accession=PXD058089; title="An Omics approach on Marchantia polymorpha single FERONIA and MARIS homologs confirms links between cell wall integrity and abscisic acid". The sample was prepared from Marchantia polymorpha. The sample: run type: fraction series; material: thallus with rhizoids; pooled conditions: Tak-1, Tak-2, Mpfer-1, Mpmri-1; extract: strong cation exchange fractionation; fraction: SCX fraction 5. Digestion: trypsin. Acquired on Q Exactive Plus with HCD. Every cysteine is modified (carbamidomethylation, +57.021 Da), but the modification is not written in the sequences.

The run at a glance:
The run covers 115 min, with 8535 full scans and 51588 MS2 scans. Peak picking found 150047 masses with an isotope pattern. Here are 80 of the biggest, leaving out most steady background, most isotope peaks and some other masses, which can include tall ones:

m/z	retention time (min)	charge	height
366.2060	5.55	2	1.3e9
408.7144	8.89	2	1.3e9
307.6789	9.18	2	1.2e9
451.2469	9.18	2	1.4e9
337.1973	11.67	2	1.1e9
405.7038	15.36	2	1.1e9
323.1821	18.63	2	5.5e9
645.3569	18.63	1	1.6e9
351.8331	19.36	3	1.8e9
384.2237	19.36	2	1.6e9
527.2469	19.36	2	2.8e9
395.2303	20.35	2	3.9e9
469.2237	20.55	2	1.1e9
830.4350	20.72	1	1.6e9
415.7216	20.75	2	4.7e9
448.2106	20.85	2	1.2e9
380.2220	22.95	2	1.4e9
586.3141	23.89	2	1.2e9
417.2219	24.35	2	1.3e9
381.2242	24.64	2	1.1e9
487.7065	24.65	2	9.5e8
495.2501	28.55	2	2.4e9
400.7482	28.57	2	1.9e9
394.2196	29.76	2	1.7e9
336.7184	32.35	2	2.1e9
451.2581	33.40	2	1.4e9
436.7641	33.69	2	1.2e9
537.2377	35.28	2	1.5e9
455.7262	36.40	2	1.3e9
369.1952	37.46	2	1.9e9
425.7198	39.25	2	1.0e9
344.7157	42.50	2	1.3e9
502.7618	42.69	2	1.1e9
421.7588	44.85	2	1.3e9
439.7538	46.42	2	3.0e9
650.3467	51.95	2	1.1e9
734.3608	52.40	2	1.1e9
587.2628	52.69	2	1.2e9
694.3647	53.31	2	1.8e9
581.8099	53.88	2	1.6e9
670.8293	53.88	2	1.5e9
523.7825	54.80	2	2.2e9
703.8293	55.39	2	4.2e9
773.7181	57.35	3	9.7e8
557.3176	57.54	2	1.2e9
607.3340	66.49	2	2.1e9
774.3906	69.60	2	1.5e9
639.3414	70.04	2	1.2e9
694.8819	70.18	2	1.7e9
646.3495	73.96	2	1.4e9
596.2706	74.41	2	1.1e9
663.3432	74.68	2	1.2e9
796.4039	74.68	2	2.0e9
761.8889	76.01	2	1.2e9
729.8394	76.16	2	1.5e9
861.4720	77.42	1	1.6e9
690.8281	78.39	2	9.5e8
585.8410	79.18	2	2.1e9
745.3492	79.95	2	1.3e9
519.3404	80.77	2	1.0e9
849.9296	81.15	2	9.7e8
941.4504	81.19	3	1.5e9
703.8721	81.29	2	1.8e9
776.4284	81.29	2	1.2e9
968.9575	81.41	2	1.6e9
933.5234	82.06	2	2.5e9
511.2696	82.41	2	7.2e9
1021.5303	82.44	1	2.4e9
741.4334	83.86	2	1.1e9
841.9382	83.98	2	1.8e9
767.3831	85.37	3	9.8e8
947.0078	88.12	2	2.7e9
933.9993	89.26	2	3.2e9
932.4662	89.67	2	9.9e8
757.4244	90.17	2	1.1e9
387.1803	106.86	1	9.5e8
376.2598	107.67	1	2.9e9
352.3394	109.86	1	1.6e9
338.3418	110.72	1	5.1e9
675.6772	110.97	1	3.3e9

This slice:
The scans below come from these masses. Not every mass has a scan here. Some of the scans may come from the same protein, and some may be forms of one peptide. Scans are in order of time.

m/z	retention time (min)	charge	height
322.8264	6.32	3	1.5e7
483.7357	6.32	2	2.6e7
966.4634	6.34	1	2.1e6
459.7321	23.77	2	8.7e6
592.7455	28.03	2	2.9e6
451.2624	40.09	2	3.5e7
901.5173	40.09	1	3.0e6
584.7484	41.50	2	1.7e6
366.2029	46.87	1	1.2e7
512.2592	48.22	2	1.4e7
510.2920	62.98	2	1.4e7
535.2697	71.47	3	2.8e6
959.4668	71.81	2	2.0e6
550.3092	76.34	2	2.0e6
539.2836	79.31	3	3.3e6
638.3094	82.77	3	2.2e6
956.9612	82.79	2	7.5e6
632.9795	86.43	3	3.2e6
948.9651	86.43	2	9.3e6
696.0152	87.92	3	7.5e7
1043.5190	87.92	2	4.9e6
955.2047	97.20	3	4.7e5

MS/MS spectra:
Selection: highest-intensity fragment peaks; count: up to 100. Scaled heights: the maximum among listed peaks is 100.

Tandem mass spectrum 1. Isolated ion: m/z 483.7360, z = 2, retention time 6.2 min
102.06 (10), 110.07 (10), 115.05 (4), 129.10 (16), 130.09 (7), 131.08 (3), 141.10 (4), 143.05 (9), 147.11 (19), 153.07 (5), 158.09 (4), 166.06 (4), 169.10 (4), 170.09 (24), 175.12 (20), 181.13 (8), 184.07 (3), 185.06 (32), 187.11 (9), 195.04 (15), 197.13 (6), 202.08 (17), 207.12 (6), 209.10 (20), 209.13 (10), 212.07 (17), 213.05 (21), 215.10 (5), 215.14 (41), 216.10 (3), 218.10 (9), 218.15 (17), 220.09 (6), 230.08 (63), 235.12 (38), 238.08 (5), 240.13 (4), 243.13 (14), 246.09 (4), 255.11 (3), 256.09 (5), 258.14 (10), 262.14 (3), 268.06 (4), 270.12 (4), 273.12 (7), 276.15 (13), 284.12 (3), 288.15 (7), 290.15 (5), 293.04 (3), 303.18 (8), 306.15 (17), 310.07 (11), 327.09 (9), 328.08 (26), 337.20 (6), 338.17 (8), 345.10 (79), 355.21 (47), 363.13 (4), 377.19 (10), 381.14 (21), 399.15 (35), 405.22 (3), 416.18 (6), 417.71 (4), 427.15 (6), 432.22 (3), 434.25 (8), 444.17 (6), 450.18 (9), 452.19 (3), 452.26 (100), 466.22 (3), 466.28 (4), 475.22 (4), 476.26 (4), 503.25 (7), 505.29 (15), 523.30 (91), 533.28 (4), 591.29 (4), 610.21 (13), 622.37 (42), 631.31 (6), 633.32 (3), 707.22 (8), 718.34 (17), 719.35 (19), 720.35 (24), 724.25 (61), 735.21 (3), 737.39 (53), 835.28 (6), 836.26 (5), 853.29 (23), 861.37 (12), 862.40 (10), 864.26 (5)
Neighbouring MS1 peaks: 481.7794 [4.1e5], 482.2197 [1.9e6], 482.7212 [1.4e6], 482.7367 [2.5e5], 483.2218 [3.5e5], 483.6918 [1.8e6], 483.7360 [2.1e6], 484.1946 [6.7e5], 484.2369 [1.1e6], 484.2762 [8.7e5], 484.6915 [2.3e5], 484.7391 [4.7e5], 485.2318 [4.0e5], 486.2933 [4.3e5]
Peak annotations: {"y1": 147.11, "y2": 218.15, "y3": 355.21, "y4": 452.26, "y5": 523.30, "y6": 622.37, "y7": 737.39, "b2": 230.08, "b3": 345.10, "b4": 444.17, "y1-H2O": 129.10, "y1-NH3": 130.09, "y3-H2O": 337.20, "y4-H2O": 434.25, "y6-NH3^2+": 303.18, "y8-NH3^2+": 417.71, "b2-H2O": 212.07, "b2-NH3": 213.05, "b3-H2O": 327.09, "b3-NH3": 328.08, "b4-NH3": 427.15, "a2": 202.08, "a4": 416.18, "prec-NH3^2+": 475.22, "int. AP-CO": 141.10, "int. AP": 169.10, "int. DV-CO": 187.11, "int. PH-CO": 207.12, "int. HA": 209.10, "int. DV": 215.10, "int. PH": 235.12, "int. APH": 306.15, "int. APHA": 377.19, "int. VAPH": 405.22, "imm(H)": 110.07}
Leading candidate: DNDVAPHAK 99%
Likely co-fragmented peptide: LENCCDR (2+, m/z 483.69): y1 175.12, b2 243.13, y2 290.15, y3 450.18, y4 610.21, y5 724.25, y6 853.29

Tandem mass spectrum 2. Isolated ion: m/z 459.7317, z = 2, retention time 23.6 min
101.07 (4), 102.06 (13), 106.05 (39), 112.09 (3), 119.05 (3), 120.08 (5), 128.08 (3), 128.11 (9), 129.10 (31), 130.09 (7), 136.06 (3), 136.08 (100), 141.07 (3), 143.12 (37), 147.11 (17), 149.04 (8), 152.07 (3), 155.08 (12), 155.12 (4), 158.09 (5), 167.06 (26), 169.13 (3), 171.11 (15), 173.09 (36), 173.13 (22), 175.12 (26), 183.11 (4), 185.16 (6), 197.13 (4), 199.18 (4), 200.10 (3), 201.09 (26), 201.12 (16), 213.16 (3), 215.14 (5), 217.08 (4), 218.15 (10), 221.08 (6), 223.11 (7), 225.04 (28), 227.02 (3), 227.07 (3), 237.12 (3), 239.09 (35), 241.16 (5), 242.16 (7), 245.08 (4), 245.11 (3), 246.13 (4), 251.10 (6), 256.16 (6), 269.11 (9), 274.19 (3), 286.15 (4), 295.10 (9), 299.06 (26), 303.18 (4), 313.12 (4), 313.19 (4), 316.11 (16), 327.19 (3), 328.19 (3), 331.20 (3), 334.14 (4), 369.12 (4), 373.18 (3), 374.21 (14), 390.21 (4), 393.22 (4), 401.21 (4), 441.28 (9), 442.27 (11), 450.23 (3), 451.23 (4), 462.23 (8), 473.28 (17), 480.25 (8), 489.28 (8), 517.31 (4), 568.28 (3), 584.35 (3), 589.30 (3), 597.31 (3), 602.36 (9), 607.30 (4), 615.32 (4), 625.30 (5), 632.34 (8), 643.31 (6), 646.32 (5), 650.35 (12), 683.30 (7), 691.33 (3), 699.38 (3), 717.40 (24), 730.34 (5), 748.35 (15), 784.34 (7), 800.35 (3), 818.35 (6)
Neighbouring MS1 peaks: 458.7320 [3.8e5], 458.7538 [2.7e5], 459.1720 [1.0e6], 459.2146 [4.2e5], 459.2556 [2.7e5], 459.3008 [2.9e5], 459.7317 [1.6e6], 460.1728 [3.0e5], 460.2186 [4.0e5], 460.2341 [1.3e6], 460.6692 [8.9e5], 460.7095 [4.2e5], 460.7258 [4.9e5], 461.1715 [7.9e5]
Peak annotations: -
Leading candidate: unknown

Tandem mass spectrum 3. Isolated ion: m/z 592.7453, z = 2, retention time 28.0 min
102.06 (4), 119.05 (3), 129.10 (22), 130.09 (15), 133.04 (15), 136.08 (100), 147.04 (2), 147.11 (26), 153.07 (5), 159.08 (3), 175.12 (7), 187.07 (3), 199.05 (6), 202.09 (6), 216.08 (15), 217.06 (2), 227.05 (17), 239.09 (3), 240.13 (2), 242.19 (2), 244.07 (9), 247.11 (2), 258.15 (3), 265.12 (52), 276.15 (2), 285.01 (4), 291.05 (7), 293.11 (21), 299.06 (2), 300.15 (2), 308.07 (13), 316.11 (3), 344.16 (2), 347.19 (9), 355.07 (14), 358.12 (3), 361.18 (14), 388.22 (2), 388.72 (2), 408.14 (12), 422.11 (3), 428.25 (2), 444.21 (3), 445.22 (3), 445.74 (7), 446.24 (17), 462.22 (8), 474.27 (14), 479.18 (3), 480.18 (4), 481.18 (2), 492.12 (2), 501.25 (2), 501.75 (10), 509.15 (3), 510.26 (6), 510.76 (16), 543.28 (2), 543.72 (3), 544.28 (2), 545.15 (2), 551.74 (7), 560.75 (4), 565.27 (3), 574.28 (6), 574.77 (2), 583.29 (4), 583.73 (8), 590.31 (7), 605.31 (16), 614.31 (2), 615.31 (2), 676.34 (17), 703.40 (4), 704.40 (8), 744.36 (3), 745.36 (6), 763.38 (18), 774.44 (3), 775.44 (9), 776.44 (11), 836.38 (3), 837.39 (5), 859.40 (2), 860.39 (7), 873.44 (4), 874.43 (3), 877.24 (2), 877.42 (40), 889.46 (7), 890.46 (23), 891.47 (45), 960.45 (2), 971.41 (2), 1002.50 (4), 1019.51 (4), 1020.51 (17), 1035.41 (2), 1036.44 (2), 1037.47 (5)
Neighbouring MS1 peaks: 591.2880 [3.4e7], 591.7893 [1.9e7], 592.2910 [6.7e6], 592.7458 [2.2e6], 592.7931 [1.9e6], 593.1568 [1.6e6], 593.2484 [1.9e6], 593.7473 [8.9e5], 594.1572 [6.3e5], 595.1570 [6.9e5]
Peak annotations: {"y1": 175.12, "y3": 361.18, "y4": 474.27, "y5": 605.31, "y6": 676.34, "y7": 763.38, "y8": 877.42, "b2": 308.07, "b3": 422.11, "b4": 509.15, "y3-NH3": 344.16, "y7-H2O": 745.36, "y8-H2O": 859.40, "y8-NH3": 860.39, "y9-CH4SO": 960.45, "b2-CH4SO": 244.07, "b3-CH4SO": 358.12, "b4-NH3": 492.12, "a1": 133.04, "prec-CH4SO^2+": 560.75, "int. LGE": 300.15, "imm(E)": 102.06}
Leading candidate: CM[+15.9949]NSAMLGER 99%

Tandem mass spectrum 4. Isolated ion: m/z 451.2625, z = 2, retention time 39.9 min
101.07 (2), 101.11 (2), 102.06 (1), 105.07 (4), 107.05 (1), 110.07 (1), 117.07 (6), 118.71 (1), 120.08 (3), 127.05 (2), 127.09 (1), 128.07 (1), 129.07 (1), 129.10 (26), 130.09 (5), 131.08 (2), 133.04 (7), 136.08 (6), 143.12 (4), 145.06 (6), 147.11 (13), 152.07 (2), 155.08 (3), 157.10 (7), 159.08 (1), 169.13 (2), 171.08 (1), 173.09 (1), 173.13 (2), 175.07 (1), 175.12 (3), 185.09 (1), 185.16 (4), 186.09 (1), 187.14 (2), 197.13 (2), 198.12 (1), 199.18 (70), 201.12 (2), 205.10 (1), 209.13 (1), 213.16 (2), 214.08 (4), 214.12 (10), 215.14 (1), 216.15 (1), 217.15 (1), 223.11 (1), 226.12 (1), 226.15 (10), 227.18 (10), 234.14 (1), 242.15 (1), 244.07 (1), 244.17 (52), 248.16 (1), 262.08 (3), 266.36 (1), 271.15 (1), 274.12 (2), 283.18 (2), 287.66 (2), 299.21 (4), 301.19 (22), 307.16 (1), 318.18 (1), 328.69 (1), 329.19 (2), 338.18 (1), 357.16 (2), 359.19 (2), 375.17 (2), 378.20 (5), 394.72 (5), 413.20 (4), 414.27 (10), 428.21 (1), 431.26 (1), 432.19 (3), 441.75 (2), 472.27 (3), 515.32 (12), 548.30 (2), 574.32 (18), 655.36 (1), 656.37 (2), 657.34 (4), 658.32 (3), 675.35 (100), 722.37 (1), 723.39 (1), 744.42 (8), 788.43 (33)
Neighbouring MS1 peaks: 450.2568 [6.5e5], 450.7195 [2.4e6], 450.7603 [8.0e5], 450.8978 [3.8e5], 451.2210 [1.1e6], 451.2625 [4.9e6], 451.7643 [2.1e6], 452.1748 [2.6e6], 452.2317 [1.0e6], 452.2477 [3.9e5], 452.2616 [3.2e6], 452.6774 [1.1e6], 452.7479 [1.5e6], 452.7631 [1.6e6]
Peak annotations: {"y1": 147.11, "y2": 244.17, "y3": 301.19, "y4": 414.27, "y5": 515.32, "y6": 675.35, "y6^2+": 338.18, "y7": 788.43, "y7^2+": 394.72, "b2": 227.18, "y1-H2O": 129.10, "y1-NH3": 130.09, "y2-H2O": 226.15, "y3-H2O": 283.18, "y6-H2O": 657.34, "y6-NH3": 658.32, "a2": 199.18, "int. GP-CO": 127.09, "int. GP": 155.08, "int. TL-CO": 187.14, "int. TL-H2O": 197.13, "int. TL": 215.14, "int. CT-H2O": 244.07, "int. CT": 262.08, "int. IC": 274.12, "int. ICT-H2O": 357.16, "int. ICT": 375.17, "int. CTLG": 432.19, "imm(K)": 101.11, "imm(C(cam))": 133.04}
Leading candidate: IICTLGPK 99%

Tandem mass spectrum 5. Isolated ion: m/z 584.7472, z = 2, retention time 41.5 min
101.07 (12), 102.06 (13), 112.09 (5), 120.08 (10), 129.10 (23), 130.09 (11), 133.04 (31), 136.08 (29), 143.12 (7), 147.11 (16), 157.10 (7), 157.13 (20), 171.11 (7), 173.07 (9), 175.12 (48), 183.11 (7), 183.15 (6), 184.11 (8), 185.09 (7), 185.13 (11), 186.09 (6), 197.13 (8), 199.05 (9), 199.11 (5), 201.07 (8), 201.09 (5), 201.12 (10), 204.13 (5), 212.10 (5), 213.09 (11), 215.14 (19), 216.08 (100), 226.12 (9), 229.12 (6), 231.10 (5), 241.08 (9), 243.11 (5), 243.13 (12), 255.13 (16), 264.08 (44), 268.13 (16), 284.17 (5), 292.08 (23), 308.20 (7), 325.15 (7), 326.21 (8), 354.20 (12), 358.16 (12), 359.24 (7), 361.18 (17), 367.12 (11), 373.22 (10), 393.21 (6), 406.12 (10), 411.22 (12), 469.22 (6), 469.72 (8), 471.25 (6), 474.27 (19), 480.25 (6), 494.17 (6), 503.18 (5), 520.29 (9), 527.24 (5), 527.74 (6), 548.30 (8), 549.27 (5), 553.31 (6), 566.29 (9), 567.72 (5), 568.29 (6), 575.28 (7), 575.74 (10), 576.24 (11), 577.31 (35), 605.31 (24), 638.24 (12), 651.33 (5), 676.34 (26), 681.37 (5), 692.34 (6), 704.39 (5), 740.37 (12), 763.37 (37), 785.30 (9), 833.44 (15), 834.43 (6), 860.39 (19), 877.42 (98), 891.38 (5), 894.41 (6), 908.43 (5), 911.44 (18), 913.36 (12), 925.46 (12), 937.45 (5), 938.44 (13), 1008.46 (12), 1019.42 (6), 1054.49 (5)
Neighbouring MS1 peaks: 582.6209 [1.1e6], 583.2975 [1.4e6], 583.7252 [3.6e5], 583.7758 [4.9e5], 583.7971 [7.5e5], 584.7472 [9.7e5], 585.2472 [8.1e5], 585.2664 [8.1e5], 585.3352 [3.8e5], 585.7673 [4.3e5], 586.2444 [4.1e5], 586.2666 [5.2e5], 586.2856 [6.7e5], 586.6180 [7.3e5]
Against scan 3, this peptide measures about 16.00 Da lighter. Recurring here: that scan's y1, y3, y4, y5, y6, y7 and y8. Shifted by that mass: that scan's b2 to 292.08, b3 to 406.12.
Peak annotations: {"y1": 175.12, "y3": 361.18, "y4": 474.27, "y5": 605.31, "y6": 676.34, "y7": 763.37, "y8": 877.42, "y9": 1008.46, "b2": 292.08, "b3": 406.12, "y8-NH3": 860.39, "a1": 133.04, "a2": 264.08, "prec-H2O^2+": 575.74, "imm(E)": 102.06, "imm(R-NH3)": 112.09, "prec-H2O^2+ iso1": 576.24}
Leading candidate: CMNSAMLGER 99%

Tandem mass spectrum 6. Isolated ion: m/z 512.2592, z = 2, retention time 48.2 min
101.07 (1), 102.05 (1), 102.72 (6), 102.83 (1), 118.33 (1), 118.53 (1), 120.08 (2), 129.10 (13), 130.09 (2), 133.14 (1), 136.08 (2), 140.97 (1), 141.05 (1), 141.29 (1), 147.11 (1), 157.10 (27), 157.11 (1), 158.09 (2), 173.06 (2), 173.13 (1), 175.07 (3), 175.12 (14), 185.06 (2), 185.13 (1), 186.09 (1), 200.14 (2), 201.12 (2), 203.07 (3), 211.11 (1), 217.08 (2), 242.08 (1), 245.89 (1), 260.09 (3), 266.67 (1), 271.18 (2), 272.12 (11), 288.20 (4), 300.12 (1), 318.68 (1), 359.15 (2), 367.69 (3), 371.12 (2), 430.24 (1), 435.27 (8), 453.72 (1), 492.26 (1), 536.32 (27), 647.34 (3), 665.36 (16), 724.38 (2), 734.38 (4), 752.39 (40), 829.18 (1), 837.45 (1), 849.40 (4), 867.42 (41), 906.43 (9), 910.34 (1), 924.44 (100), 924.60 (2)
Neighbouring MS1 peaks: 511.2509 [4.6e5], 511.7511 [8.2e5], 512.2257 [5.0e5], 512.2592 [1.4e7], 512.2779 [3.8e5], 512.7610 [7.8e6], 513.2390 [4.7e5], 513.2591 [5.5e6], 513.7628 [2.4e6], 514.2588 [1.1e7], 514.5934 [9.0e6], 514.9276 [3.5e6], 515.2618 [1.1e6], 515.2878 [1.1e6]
Peak annotations: {"y1": 175.12, "y2": 288.20, "y3": 435.27, "y4": 536.32, "y5": 665.36, "y6": 752.39, "y7": 867.42, "y8": 924.44, "b2": 157.10, "b3": 272.12, "b4": 359.15, "b8": 849.40, "y1-NH3": 158.09, "y2-NH3": 271.18, "y5-H2O": 647.34, "y6-H2O": 734.38, "y6-H2O^2+": 367.69, "y8-H2O": 906.43, "y8-H2O^2+": 453.72, "a2": 129.10, "int. GD": 173.06, "int. DS-CO": 175.07, "int. DS-H2O": 185.06, "int. DS": 203.07, "int. SE": 217.08, "int. GDS-H2O": 242.08, "int. GDS": 260.09, "imm(E)": 102.05, "imm(F)": 120.08}
Leading candidate: VGDSETFLR 99%

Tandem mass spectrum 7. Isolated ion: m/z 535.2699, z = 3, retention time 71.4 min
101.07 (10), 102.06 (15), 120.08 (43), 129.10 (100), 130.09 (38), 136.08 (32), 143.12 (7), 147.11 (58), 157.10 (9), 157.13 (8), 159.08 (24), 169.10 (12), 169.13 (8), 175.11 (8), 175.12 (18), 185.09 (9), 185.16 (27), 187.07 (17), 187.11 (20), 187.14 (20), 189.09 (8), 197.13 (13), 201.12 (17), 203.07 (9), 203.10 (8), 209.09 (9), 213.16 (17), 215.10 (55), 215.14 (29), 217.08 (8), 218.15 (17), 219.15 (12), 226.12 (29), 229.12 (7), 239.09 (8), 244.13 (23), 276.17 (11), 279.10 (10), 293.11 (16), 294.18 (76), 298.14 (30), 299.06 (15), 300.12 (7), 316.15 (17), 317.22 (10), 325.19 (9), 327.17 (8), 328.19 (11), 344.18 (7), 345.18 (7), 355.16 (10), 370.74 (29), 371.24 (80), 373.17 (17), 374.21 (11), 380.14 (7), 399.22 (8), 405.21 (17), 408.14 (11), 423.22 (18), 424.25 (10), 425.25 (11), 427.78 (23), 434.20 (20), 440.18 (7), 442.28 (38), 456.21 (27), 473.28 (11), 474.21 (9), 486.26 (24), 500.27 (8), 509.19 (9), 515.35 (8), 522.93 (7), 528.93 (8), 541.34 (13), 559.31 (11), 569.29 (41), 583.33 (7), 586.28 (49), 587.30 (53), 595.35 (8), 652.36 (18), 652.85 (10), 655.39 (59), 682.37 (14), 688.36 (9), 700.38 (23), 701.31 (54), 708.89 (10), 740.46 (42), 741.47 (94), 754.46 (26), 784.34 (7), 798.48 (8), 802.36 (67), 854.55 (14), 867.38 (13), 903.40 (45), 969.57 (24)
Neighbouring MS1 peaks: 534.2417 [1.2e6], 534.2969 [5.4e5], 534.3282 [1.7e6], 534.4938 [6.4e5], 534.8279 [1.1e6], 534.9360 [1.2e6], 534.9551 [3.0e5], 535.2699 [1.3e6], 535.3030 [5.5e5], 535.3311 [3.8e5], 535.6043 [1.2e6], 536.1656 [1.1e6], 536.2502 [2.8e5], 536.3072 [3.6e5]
Peak annotations: {"y1": 147.11, "y2": 294.18, "y3": 423.22, "y4": 586.28, "y5": 701.31, "y6": 802.36, "y7": 903.40, "b2": 244.13, "b3": 373.17, "b4": 486.26, "b5": 587.30, "b6": 700.38, "y1-H2O": 129.10, "y1-NH3": 130.09, "y2-H2O": 276.17, "y3-H2O": 405.21, "y6-H2O": 784.34, "b2-H2O": 226.12, "b3-H2O": 355.16, "b5-H2O": 569.29, "b6-H2O": 682.37, "a3": 345.18, "a5": 559.31, "prec-H2O^3+": 528.93, "int. EIT": 344.18, "int. TDY": 380.14, "int. DYE": 408.14, "int. TDYE": 509.19, "imm(E)": 102.06, "imm(F)": 120.08, "imm(Y)": 136.08}
Leading candidate: DKEITLTTDYEFK picked at isotope +1 99%

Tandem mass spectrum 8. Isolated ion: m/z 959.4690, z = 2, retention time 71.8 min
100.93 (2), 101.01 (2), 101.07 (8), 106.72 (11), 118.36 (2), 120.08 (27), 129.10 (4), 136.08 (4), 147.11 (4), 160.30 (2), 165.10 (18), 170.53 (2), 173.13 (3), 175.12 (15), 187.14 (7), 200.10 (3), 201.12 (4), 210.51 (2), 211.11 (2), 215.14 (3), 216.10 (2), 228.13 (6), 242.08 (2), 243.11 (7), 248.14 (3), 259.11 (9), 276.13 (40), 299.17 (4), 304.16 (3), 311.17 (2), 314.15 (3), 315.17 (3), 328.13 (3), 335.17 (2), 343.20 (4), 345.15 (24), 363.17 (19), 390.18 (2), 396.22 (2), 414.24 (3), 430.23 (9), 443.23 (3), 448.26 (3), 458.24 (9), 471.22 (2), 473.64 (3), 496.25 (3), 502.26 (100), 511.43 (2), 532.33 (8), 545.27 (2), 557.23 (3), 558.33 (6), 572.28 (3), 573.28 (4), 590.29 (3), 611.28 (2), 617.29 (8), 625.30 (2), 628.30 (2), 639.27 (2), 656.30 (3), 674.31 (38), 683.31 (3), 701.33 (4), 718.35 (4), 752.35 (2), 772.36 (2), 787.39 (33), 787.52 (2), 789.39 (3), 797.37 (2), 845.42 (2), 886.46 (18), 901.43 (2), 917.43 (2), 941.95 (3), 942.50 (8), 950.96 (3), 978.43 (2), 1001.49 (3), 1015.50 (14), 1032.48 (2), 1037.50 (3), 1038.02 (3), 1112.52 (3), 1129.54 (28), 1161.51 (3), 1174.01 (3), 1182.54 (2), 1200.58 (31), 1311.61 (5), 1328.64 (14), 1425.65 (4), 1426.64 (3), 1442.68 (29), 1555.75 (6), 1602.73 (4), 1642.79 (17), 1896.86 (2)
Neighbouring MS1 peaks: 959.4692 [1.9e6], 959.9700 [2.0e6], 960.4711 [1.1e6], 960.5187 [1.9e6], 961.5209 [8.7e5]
Peak annotations: {"y1": 175.12, "y2": 304.16, "y4": 502.26, "y5": 617.29, "y6": 674.31, "y7": 787.39, "y8": 886.46, "y9": 1015.50, "y10": 1129.54, "y11": 1200.58, "y12": 1328.64, "y13": 1442.68, "y14": 1555.75, "y15": 1642.79, "b2": 276.13, "b3": 363.17, "b5": 590.29, "b6": 718.35, "b7": 789.39, "b9": 1032.48, "y6-H2O": 656.30, "y10-NH3": 1112.52, "y12-NH3": 1311.61, "y13-NH3": 1425.65, "b2-NH3": 259.11, "b3-H2O": 345.15, "b4-H2O": 458.24, "b5-H2O": 572.28, "b6-NH3": 701.33, "b7-NH3": 772.36, "a2": 248.14, "a3": 335.17, "prec-NH3^2+": 950.96, "int. SI-CO": 173.13, "int. QA": 200.10, "int. SI": 201.12, "int. QS": 216.10, "int. IN": 228.13, "int. NQ": 243.11, "int. NQA": 314.15, "int. SIN": 315.17, "imm(Q)": 101.07, "imm(F)": 120.08}
Leading candidate: FQSINQANEVLGDPTER 99%

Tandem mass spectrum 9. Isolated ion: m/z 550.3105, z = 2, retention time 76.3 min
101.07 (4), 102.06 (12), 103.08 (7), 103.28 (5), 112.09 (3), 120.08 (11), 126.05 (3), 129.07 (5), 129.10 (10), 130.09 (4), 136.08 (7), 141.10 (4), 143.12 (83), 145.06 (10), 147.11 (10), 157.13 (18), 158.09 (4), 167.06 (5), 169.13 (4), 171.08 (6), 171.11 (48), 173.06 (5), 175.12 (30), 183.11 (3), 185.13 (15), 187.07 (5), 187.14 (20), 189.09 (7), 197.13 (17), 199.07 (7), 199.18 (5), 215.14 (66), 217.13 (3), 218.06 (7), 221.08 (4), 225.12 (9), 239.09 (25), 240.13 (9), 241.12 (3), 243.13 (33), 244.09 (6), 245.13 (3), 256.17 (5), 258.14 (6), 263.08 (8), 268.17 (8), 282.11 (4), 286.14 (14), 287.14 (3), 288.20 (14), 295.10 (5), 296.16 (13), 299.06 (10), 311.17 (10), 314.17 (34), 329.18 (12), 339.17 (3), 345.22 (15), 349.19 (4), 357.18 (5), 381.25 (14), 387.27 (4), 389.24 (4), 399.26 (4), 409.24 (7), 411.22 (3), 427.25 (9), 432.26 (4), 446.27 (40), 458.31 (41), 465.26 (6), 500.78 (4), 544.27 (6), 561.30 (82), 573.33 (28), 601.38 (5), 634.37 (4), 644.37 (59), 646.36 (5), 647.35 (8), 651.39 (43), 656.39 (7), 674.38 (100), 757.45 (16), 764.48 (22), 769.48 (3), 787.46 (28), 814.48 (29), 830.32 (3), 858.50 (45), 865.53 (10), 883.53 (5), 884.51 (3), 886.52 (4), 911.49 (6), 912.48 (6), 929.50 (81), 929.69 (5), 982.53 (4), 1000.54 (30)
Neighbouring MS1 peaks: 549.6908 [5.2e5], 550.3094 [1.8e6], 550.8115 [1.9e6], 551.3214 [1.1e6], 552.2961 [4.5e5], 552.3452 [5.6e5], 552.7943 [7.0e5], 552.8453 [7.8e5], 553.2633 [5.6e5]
Peak annotations: {"y1": 175.12, "y2": 288.20, "y3": 345.22, "y4": 458.31, "y5": 573.33, "y6": 644.37, "y7": 757.45, "y8": 814.48, "y9": 929.50, "y9^2+": 465.26, "y10": 1000.54, "y10^2+": 500.78, "b2": 171.11, "b3": 286.14, "y1-NH3": 158.09, "y9-H2O": 911.49, "y9-NH3": 912.48, "y10-H2O": 982.53, "a2": 143.12, "a3": 258.14, "int. AN[+0.9840]G": 244.09, "int. AN[+0.9840]GL": 357.18, "imm(R-NH3)": 112.09}
Leading candidate: VAN[+0.9840]GLADLGLR 99%

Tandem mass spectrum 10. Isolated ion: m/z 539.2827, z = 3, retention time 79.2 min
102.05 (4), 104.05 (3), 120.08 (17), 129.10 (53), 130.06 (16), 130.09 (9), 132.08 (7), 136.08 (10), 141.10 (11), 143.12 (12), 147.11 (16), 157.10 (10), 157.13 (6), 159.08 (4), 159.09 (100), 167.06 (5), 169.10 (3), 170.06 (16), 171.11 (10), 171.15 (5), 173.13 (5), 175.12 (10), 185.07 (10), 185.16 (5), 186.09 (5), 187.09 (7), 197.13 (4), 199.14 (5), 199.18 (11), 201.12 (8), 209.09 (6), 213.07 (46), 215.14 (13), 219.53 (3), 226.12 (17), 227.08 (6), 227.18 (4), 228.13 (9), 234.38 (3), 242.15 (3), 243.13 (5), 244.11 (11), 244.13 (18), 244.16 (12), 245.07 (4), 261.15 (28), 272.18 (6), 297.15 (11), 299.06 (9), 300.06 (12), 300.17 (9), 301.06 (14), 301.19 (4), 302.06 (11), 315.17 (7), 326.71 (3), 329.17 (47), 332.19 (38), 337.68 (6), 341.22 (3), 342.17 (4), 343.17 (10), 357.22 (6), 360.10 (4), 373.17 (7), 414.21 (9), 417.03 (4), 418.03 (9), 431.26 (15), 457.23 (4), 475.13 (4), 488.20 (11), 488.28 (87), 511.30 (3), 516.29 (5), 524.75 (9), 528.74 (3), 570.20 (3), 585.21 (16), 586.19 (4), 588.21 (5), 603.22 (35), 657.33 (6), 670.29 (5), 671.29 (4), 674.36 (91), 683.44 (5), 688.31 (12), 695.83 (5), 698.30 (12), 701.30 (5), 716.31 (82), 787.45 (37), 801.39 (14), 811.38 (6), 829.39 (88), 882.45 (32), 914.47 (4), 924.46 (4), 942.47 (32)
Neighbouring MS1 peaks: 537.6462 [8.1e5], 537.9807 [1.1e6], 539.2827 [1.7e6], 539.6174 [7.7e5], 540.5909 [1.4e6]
Peak annotations: {"y1": 147.11, "y2": 261.15, "y3": 332.19, "y4": 431.26, "y5": 488.28, "y6": 674.36, "y6^2+": 337.68, "y7": 787.45, "b2": 244.13, "b3": 373.17, "b3^2+": 187.09, "b4": 488.20, "b5": 603.22, "b6": 716.31, "b7": 829.39, "b8": 942.47, "y1-H2O": 129.10, "y1-NH3": 130.09, "y3-NH3": 315.17, "y6-NH3": 657.33, "y6-NH3^2+": 329.17, "b2-H2O": 226.12, "b5-H2O": 585.21, "b5-NH3": 586.19, "b6-H2O": 698.30, "b7-H2O": 811.38, "b8-H2O": 924.46, "a6": 688.31, "a7": 801.39, "int. VA-CO": 143.12, "int. GV": 157.10, "int. VA": 171.11, "int. AN": 186.09, "int. IL-CO": 199.18, "int. IL": 227.18, "int. GVA": 228.13, "int. WG": 244.11, "int. DE": 245.07, "int. IW-CO": 272.18, "int. IW": 300.17, "int. WGV": 343.17, "int. DED": 360.10, "int. WGVA": 414.21, "int. DDIL": 457.23, "int. DEDD": 475.13, "imm(E)": 102.05, "imm(W)": 159.09}
Leading candidate: KDEDDILIWGVANK 99%

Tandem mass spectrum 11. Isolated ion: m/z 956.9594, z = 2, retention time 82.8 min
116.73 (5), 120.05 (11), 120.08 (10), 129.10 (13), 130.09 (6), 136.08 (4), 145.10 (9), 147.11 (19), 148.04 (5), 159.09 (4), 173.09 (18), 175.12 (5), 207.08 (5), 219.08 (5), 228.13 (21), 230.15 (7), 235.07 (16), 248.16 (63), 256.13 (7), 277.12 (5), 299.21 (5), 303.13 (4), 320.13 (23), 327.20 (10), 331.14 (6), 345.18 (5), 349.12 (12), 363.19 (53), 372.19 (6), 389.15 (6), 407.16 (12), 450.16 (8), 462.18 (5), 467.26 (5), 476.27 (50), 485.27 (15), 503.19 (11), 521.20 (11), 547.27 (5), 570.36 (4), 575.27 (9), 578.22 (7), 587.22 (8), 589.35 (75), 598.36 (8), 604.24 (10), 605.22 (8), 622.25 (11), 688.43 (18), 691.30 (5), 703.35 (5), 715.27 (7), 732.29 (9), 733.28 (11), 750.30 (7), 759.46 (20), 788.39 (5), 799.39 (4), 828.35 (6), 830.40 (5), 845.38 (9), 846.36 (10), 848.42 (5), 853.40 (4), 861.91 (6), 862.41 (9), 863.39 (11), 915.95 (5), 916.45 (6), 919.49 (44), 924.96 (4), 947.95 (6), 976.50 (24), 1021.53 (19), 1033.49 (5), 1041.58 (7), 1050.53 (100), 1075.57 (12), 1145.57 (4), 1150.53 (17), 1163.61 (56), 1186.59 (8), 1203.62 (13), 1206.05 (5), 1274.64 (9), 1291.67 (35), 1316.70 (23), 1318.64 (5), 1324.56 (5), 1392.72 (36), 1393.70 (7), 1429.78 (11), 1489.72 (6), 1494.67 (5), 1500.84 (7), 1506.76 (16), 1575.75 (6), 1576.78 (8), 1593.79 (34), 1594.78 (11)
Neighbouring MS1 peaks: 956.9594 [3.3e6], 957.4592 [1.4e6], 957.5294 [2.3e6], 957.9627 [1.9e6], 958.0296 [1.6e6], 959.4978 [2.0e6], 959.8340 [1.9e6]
Peak annotations: {"y1": 147.11, "y2": 248.16, "y3": 363.19, "y4": 476.27, "y5": 589.35, "y7": 759.46, "y8": 919.49, "y9": 1050.53, "y10": 1163.61, "y11": 1291.67, "y12": 1392.72, "y13": 1506.76, "y14": 1593.79, "b2": 173.09, "b3": 320.13, "b4": 407.16, "b5": 521.20, "b6": 622.25, "b7": 750.30, "b8": 863.39, "b12": 1324.56, "y1-H2O": 129.10, "y1-NH3": 130.09, "y2-H2O": 230.15, "y3-H2O": 345.18, "y11-NH3": 1274.64, "y14-NH3": 1576.78, "y14-H2O^2+": 788.39, "y15-H2O^2+": 861.91, "y15-NH3^2+": 862.41, "b3-CH4SO": 256.13, "b4-H2O": 389.15, "b5-H2O": 503.19, "b6-H2O": 604.24, "b6-NH3": 605.22, "b7-NH3": 733.28, "b8-CH4SO": 799.39, "b8-H2O": 845.38, "b8-NH3": 846.36, "a2": 145.10, "prec-CH4SO^2+": 924.96, "prec-H2O^2+": 947.95, "int. M[+15.9949]S-CO": 207.08, "int. AM[+15.9949]": 219.08, "int. M[+15.9949]S": 235.07, "int. SNT": 303.13, "int. CAV": 331.14, "int. M[+15.9949]SN": 349.12, "int. M[+15.9949]SNT": 450.16, "int. MCAV": 462.18}
Leading candidate: TAM[+15.9949]SNTQIMCAVLLDTK 99%
Likely co-fragmented peptide: LSGGVAIIQVGAQTETELK (2+, m/z 957.53): b6 485.27, b7 598.36, y9 976.50, y10 1075.57, y11 1203.62, y12 1316.70, y13 1429.78

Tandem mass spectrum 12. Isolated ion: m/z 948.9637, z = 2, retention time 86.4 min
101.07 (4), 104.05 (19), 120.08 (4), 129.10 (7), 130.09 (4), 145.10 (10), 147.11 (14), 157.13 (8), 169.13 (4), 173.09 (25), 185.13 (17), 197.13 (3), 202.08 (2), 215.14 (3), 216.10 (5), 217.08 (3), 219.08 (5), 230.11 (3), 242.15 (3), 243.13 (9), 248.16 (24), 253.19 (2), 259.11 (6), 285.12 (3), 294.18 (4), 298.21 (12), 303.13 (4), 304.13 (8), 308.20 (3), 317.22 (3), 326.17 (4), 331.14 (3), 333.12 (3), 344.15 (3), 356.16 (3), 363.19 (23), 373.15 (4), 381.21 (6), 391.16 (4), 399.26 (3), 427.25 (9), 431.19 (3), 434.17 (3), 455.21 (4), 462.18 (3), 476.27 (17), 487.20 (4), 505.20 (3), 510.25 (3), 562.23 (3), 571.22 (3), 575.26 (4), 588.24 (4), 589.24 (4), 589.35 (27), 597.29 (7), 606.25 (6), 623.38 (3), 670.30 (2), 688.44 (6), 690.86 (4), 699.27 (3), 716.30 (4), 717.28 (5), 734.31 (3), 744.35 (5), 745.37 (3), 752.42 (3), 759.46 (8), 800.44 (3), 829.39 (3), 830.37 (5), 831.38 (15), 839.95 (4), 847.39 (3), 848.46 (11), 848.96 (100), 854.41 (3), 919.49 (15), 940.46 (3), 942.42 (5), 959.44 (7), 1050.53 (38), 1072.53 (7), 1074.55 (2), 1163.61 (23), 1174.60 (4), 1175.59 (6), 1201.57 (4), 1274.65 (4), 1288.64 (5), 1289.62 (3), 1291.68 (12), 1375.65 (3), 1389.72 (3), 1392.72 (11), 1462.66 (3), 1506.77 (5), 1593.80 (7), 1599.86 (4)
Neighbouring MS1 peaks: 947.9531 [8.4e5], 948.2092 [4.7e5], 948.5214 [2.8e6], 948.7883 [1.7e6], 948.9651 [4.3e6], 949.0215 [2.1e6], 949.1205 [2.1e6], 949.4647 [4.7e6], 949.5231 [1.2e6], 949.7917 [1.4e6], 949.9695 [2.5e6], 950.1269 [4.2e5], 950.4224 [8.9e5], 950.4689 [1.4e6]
Compared with scan 11, this peptide measures about 15.99 Da lighter. The peaks in common include scan 11's y7, y8, y9, y10, y11, y12, y13 and y14. Moved by the same mass: scan 11's b3 to 304.13, b4 to 391.16, b5 to 505.20, b6 to 606.25, b7 to 734.31.
Peak annotations: {"y1": 147.11, "y2": 248.16, "y3": 363.19, "y4": 476.27, "y5": 589.35, "y7": 759.46, "y8": 919.49, "y9": 1050.53, "y10": 1163.61, "y11": 1291.68, "y12": 1392.72, "y13": 1506.77, "y14": 1593.80, "b2": 173.09, "b3": 304.13, "b4": 391.16, "b5": 505.20, "b6": 606.25, "b7": 734.31, "b8": 847.39, "y1-H2O": 129.10, "y1-NH3": 130.09, "y11-NH3": 1274.65, "y13-NH3^2+": 745.37, "y15-NH3^2+": 854.41, "b4-H2O": 373.15, "b5-H2O": 487.20, "b6-H2O": 588.24, "b7-H2O": 716.30, "b7-NH3": 717.28, "b8-H2O": 829.39, "b8-NH3": 830.37, "a2": 145.10, "prec-NH3^2+": 940.46, "int. SN": 202.08, "int. NT": 216.10, "int. DT": 217.08, "int. MS": 219.08, "int. TQ": 230.11, "int. QI": 242.15, "int. SNT-H2O": 285.12, "int. SNT": 303.13, "int. MSN": 333.12, "int. NTQ": 344.15, "int. SNTQ": 431.19, "int. MSNT": 434.17, "int. MCAV": 462.18, "imm(Q)": 101.07, "imm(M)": 104.05}
Leading candidate: TAMSNTQIMCAVLLDTK 99%

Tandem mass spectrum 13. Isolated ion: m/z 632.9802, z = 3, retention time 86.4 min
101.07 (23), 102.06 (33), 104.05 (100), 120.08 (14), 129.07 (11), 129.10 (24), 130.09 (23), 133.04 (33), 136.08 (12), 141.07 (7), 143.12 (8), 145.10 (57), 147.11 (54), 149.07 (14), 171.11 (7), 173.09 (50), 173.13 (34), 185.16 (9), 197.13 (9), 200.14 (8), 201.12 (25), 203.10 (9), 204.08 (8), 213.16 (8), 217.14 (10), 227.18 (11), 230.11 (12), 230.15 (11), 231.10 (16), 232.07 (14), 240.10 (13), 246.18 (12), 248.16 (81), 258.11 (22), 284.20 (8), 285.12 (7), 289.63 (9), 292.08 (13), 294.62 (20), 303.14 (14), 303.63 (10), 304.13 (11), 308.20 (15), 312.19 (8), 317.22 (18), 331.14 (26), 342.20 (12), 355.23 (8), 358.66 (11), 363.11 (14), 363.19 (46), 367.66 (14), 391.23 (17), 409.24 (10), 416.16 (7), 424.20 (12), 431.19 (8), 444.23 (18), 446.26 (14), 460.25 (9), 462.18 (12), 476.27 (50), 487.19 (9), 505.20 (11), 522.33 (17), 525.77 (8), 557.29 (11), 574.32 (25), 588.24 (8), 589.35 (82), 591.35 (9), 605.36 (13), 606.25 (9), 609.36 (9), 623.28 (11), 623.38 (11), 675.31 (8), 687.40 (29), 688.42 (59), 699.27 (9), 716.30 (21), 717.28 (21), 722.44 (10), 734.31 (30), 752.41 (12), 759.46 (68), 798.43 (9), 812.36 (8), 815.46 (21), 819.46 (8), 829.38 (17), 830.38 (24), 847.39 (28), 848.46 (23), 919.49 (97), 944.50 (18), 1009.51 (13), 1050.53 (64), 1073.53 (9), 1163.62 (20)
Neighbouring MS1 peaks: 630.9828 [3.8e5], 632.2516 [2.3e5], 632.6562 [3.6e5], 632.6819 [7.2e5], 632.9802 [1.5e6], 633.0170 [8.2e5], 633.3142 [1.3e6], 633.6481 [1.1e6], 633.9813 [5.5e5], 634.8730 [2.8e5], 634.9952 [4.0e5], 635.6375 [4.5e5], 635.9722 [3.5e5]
The same neutral mass as scan 12, in a different charge state and at about the same time. Recurring here: that scan's y2, y3, y4, y5, y7, y8, y9 and y10.
Peak annotations: {"y1": 147.11, "y2": 248.16, "y3": 363.19, "y4": 476.27, "y5": 589.35, "y6": 688.42, "y7": 759.46, "y8": 919.49, "y8^2+": 460.25, "y9": 1050.53, "y9^2+": 525.77, "y10": 1163.62, "b2": 173.09, "b3": 304.13, "b5": 505.20, "b6": 606.25, "b7": 734.31, "b8": 847.39, "y1-H2O": 129.10, "y1-NH3": 130.09, "y2-H2O": 230.15, "b5-H2O": 487.19, "b6-H2O": 588.24, "b7-H2O": 716.30, "b7-NH3": 717.28, "b8-H2O": 829.38, "b8-NH3": 830.38, "a2": 145.10, "int. AV-CO": 143.12, "int. AV": 171.11, "int. VL-CO": 185.16, "int. CA-CO": 204.08, "int. VL": 213.16, "int. LL": 227.18, "int. TQ": 230.11, "int. CA": 232.07, "int. AVL": 284.20, "int. MC": 292.08, "int. CAV": 331.14, "int. LLD": 342.20, "int. MCA": 363.11, "int. SNTQ": 431.19, "int. CAVL": 444.23, "int. MCAV": 462.18, "imm(Q)": 101.07, "imm(M)": 104.05, "imm(C(cam))": 133.04}
Leading candidate: TAMSNTQIMCAVLLDTK 99%

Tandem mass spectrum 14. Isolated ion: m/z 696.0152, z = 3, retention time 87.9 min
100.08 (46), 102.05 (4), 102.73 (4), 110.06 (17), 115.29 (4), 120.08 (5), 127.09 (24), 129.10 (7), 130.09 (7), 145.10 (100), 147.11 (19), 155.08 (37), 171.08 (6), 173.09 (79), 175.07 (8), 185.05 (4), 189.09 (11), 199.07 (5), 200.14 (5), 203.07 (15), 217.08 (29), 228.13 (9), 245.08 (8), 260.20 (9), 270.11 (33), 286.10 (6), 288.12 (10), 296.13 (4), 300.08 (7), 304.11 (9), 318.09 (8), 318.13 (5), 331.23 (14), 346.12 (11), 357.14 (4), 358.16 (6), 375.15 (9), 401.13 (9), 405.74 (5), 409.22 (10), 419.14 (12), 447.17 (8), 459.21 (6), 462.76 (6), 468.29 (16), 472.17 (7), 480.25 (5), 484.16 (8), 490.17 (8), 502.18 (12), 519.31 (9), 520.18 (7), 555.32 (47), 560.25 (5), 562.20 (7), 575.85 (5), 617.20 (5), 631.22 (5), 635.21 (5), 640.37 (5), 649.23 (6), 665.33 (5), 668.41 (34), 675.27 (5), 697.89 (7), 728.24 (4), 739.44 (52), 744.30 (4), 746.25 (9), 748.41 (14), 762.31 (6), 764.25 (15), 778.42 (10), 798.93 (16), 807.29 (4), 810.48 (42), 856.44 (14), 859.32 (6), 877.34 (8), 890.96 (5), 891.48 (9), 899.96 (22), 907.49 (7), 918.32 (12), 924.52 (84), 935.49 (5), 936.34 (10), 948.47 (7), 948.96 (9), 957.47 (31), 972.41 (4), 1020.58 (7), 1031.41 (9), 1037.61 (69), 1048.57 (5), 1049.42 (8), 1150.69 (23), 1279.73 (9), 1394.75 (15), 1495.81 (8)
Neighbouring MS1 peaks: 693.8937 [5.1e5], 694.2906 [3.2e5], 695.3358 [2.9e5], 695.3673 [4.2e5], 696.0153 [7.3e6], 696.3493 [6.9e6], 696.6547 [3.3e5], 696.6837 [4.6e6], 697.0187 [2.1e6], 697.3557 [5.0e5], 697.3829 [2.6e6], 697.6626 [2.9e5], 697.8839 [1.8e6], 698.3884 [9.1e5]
Peak annotations: {"y1": 147.11, "y2": 260.20, "y3": 331.23, "y4": 468.29, "y5": 555.32, "y6": 668.41, "y7": 739.44, "y8": 810.48, "y8^2+": 405.74, "y9": 924.52, "y9^2+": 462.76, "y10": 1037.61, "y10^2+": 519.31, "y11": 1150.69, "y11^2+": 575.85, "y12": 1279.73, "y12^2+": 640.37, "y13": 1394.75, "y13^2+": 697.89, "y14": 1495.81, "y14^2+": 748.41, "y15^2+": 798.93, "y16^2+": 856.44, "y17^2+": 899.96, "y18^2+": 957.47, "b2": 173.09, "b3": 288.12, "b4": 375.15, "b5": 490.17, "b8": 807.29, "b9": 936.34, "b10": 1049.42, "y1-H2O": 129.10, "y1-NH3": 130.09, "y9-NH3": 907.49, "y10-NH3": 1020.58, "y17-H2O^2+": 890.96, "y18-H2O^2+": 948.47, "y18-NH3^2+": 948.96, "b2-H2O": 155.08, "b3-H2O": 270.11, "b4-H2O": 357.14, "b5-H2O": 472.17, "b9-H2O": 918.32, "b10-H2O": 1031.41, "a2": 145.10, "int. DS-CO": 175.07, "int. DS-H2O": 185.05, "int. TD-CO": 189.09, "int. TD-H2O": 199.07, "int. LN-CO": 200.14, "int. DS": 203.07, "int. TD": 217.08, "int. LN": 228.13, "int. DE": 245.08, "int. TDS-H2O": 286.10, "int. SHA": 296.13, "int. DSD-H2O": 300.08, "int. TDS": 304.11, "int. DSD": 318.09, "int. DTT": 318.13, "int. TDE": 346.12, "int. DEI": 358.16, "int. AISH": 409.22, "int. TDSD": 419.14, "int. TTDE": 447.17, "int. TDEI": 459.21, "imm(E)": 102.05}
Leading candidate: ATDSDTTDEILNAAISHALK 99%

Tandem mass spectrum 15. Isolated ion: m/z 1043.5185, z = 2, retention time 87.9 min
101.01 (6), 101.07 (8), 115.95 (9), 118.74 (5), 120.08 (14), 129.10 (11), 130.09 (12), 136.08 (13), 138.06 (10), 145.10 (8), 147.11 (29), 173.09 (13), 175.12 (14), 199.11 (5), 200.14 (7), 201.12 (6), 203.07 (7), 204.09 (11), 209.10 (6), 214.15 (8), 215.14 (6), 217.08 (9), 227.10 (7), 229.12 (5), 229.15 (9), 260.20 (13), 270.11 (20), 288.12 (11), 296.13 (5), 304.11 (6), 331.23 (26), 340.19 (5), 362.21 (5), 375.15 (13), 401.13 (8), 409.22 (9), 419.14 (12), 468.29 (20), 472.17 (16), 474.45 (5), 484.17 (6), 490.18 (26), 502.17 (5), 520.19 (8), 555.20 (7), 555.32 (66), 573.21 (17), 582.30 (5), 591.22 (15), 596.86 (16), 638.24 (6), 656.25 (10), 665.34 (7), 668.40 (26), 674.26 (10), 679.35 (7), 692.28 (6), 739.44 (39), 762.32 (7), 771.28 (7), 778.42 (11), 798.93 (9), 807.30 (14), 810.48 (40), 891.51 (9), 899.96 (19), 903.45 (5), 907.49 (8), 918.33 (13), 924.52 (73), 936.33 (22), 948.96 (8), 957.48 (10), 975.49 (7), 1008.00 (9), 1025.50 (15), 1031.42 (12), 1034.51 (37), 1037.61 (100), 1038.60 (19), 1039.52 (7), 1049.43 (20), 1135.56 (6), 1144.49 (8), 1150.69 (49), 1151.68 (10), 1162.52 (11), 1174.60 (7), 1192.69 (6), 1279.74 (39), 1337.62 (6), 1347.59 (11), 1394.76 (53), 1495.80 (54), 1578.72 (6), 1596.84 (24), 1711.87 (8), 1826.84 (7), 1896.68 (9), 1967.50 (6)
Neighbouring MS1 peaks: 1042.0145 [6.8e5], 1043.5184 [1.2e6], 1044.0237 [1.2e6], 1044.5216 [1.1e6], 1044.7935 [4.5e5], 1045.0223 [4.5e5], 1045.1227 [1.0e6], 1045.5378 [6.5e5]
The same neutral mass as scan 14, at another charge and at about the same time. Recurring here: scan 14's y10, y11, y12, y13, y14, y15^2+, y17^2+ and y18^2+.
Peak annotations: {"y1": 147.11, "y2": 260.20, "y3": 331.23, "y4": 468.29, "y5": 555.32, "y6": 668.40, "y7": 739.44, "y8": 810.48, "y9": 924.52, "y10": 1037.61, "y11": 1150.69, "y12": 1279.74, "y13": 1394.76, "y14": 1495.80, "y15": 1596.84, "y15^2+": 798.93, "y16": 1711.87, "y17^2+": 899.96, "y18^2+": 957.48, "y19^2+": 1008.00, "b2": 173.09, "b3": 288.12, "b4": 375.15, "b5": 490.18, "b6": 591.22, "b7": 692.28, "b8": 807.30, "b9": 936.33, "b10": 1049.43, "b11": 1162.52, "b13": 1347.59, "b18": 1826.84, "y1-H2O": 129.10, "y1-NH3": 130.09, "y9-NH3": 907.49, "y18-NH3^2+": 948.96, "b3-H2O": 270.11, "b5-H2O": 472.17, "b6-H2O": 573.21, "b7-H2O": 674.26, "b9-H2O": 918.33, "b10-H2O": 1031.42, "b11-H2O": 1144.49, "a2": 145.10, "prec-H2O^2+": 1034.51, "int. IS": 201.12, "int. DS": 203.07, "int. HA": 209.10, "int. TD": 217.08, "int. SHA": 296.13, "int. TDS": 304.11, "int. AISH": 409.22, "int. TDSD": 419.14}
Leading candidate: ATDSDTTDEILNAAISHALK 99%

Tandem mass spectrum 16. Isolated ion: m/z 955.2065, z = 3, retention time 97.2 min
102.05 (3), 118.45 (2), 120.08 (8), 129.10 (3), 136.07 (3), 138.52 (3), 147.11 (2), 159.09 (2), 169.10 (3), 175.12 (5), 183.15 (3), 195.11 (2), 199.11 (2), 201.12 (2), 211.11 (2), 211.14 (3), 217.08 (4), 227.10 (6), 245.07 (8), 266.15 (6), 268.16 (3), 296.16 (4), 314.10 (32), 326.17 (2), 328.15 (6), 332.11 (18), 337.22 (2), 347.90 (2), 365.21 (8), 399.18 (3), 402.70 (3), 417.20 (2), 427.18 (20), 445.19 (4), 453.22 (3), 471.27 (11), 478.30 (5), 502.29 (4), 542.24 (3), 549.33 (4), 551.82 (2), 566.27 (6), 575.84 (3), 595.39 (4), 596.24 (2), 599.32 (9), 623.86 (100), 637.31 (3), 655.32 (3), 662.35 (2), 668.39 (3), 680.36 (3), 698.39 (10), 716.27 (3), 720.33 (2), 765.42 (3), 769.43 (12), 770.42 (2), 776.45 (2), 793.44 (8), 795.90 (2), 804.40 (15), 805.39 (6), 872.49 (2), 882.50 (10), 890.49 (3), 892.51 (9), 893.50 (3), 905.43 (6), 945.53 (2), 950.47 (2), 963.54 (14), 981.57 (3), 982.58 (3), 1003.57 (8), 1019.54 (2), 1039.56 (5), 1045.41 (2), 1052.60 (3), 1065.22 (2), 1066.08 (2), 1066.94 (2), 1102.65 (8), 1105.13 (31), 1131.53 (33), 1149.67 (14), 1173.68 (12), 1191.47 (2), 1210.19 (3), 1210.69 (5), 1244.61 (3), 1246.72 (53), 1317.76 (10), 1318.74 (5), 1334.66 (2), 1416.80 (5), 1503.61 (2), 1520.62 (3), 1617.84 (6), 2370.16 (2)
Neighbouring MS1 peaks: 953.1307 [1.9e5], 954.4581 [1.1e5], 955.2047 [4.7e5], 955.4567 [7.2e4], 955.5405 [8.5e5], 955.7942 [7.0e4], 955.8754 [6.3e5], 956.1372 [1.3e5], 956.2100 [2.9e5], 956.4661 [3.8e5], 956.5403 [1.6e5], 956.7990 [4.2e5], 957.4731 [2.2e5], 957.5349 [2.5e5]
Peak annotations: {"y1": 175.12, "y5": 471.27, "y6": 599.32, "y7": 698.39, "y8": 769.43, "y9": 882.50, "y10": 981.57, "y11": 1052.60, "y12": 1149.67, "y13": 1246.72, "y13^2+": 623.86, "y14": 1317.76, "y15": 1416.80, "y23^2+": 1105.13, "y25^2+": 1210.19, "b2": 245.07, "b3": 332.11, "b4": 445.19, "b5": 542.24, "b6": 655.32, "b9": 950.47, "b13": 1334.66, "b16": 1617.84, "b3-H2O": 314.10, "b4-H2O": 427.18, "b6-H2O": 637.31, "a2": 217.08, "a4": 417.20, "int. AP": 169.10, "int. IP-CO": 183.15, "int. PP": 195.11, "int. PT": 199.11, "int. SI": 201.12, "int. IP": 211.14, "int. APP": 266.15, "int. VAP": 268.16, "int. PPT": 296.16, "int. VAPP": 365.21, "int. PPAVL": 478.30, "int. PPAVLA": 549.33, "imm(E)": 102.05, "y10 iso1": 982.58, "y25^2+ iso1": 1210.69}
Leading candidate: DESIPLPPTPTSVLVAPPAVLAVQPAGAR 99%
Likely co-fragmented peptide: VDDDGDVAQEFLSEVIPETPGPYNTR (3+, m/z 955.12): b7 716.27, y7 804.40, y10 1131.53, b11 1191.47, b14 1520.62

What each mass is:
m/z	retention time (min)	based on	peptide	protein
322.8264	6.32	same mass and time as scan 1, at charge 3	DNDVAPHAK	Uncharacterized protein (A0A176VYH4)
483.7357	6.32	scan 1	DNDVAPHAK	Uncharacterized protein (A0A176VYH4)
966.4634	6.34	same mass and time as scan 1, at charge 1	DNDVAPHAK	Uncharacterized protein (A0A176VYH4)
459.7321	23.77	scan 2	unlabelled	-
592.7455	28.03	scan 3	CM[+15.9949]NSAMLGER	a variant or close relative of Pyruvate kinase (A0A176W228)
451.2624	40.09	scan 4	IICTLGPK	Pyruvate kinase (A0A176W228)
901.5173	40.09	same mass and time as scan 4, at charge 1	IICTLGPK	Pyruvate kinase (A0A176W228)
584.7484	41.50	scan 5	CMNSAMLGER	a variant or close relative of Pyruvate kinase (A0A176W228)
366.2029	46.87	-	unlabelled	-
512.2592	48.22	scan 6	VGDSETFLR	Uncharacterized protein (A0A176VYH4)
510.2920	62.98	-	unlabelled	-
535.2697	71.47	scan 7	DKEITLTTDYEFK picked at isotope +1	a variant or close relative of Pyruvate kinase (A0A176W228)
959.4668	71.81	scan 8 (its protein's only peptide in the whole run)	FQSINQANEVLGDPTER	J domain-containing protein (A0A176VLR4) (rests on one peptide)
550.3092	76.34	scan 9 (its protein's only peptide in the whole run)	VAN[+0.9840]GLADLGLR	4-coumarate--CoA ligase (A0AAF6AUZ2) (rests on one peptide)
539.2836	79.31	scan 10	KDEDDILIWGVANK	a variant or close relative of Pyruvate kinase (A0A176W228)
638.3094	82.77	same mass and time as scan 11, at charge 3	TAM[+15.9949]SNTQIMCAVLLDTK	a variant or close relative of Pyruvate kinase (A0A176W228)
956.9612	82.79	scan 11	TAM[+15.9949]SNTQIMCAVLLDTK	a variant or close relative of Pyruvate kinase (A0A176W228)
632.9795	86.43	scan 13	TAMSNTQIMCAVLLDTK	a variant or close relative of Pyruvate kinase (A0A176W228)
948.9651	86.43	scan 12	TAMSNTQIMCAVLLDTK	a variant or close relative of Pyruvate kinase (A0A176W228)
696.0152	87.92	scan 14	ATDSDTTDEILNAAISHALK	a variant or close relative of Pyruvate kinase (A0A176W228)
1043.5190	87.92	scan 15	ATDSDTTDEILNAAISHALK	a variant or close relative of Pyruvate kinase (A0A176W228)
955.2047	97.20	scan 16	DESIPLPPTPTSVLVAPPAVLAVQPAGAR	Uncharacterized protein (A0A176VYH4)

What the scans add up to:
- Scans 1, 6 and 16: 3 peptides of Uncharacterized protein (AXG93_2145s1290, A0A176VYH4). These scans cover residues 107-115, 130-138 and 143-171 of its 292 residues.
- Scans 3, 4, 5, 7, 10, 11, 12, 13, 14 and 15: 6 peptides of Pyruvate kinase (AXG93_626s1010, A0A176W228) or of its close relatives.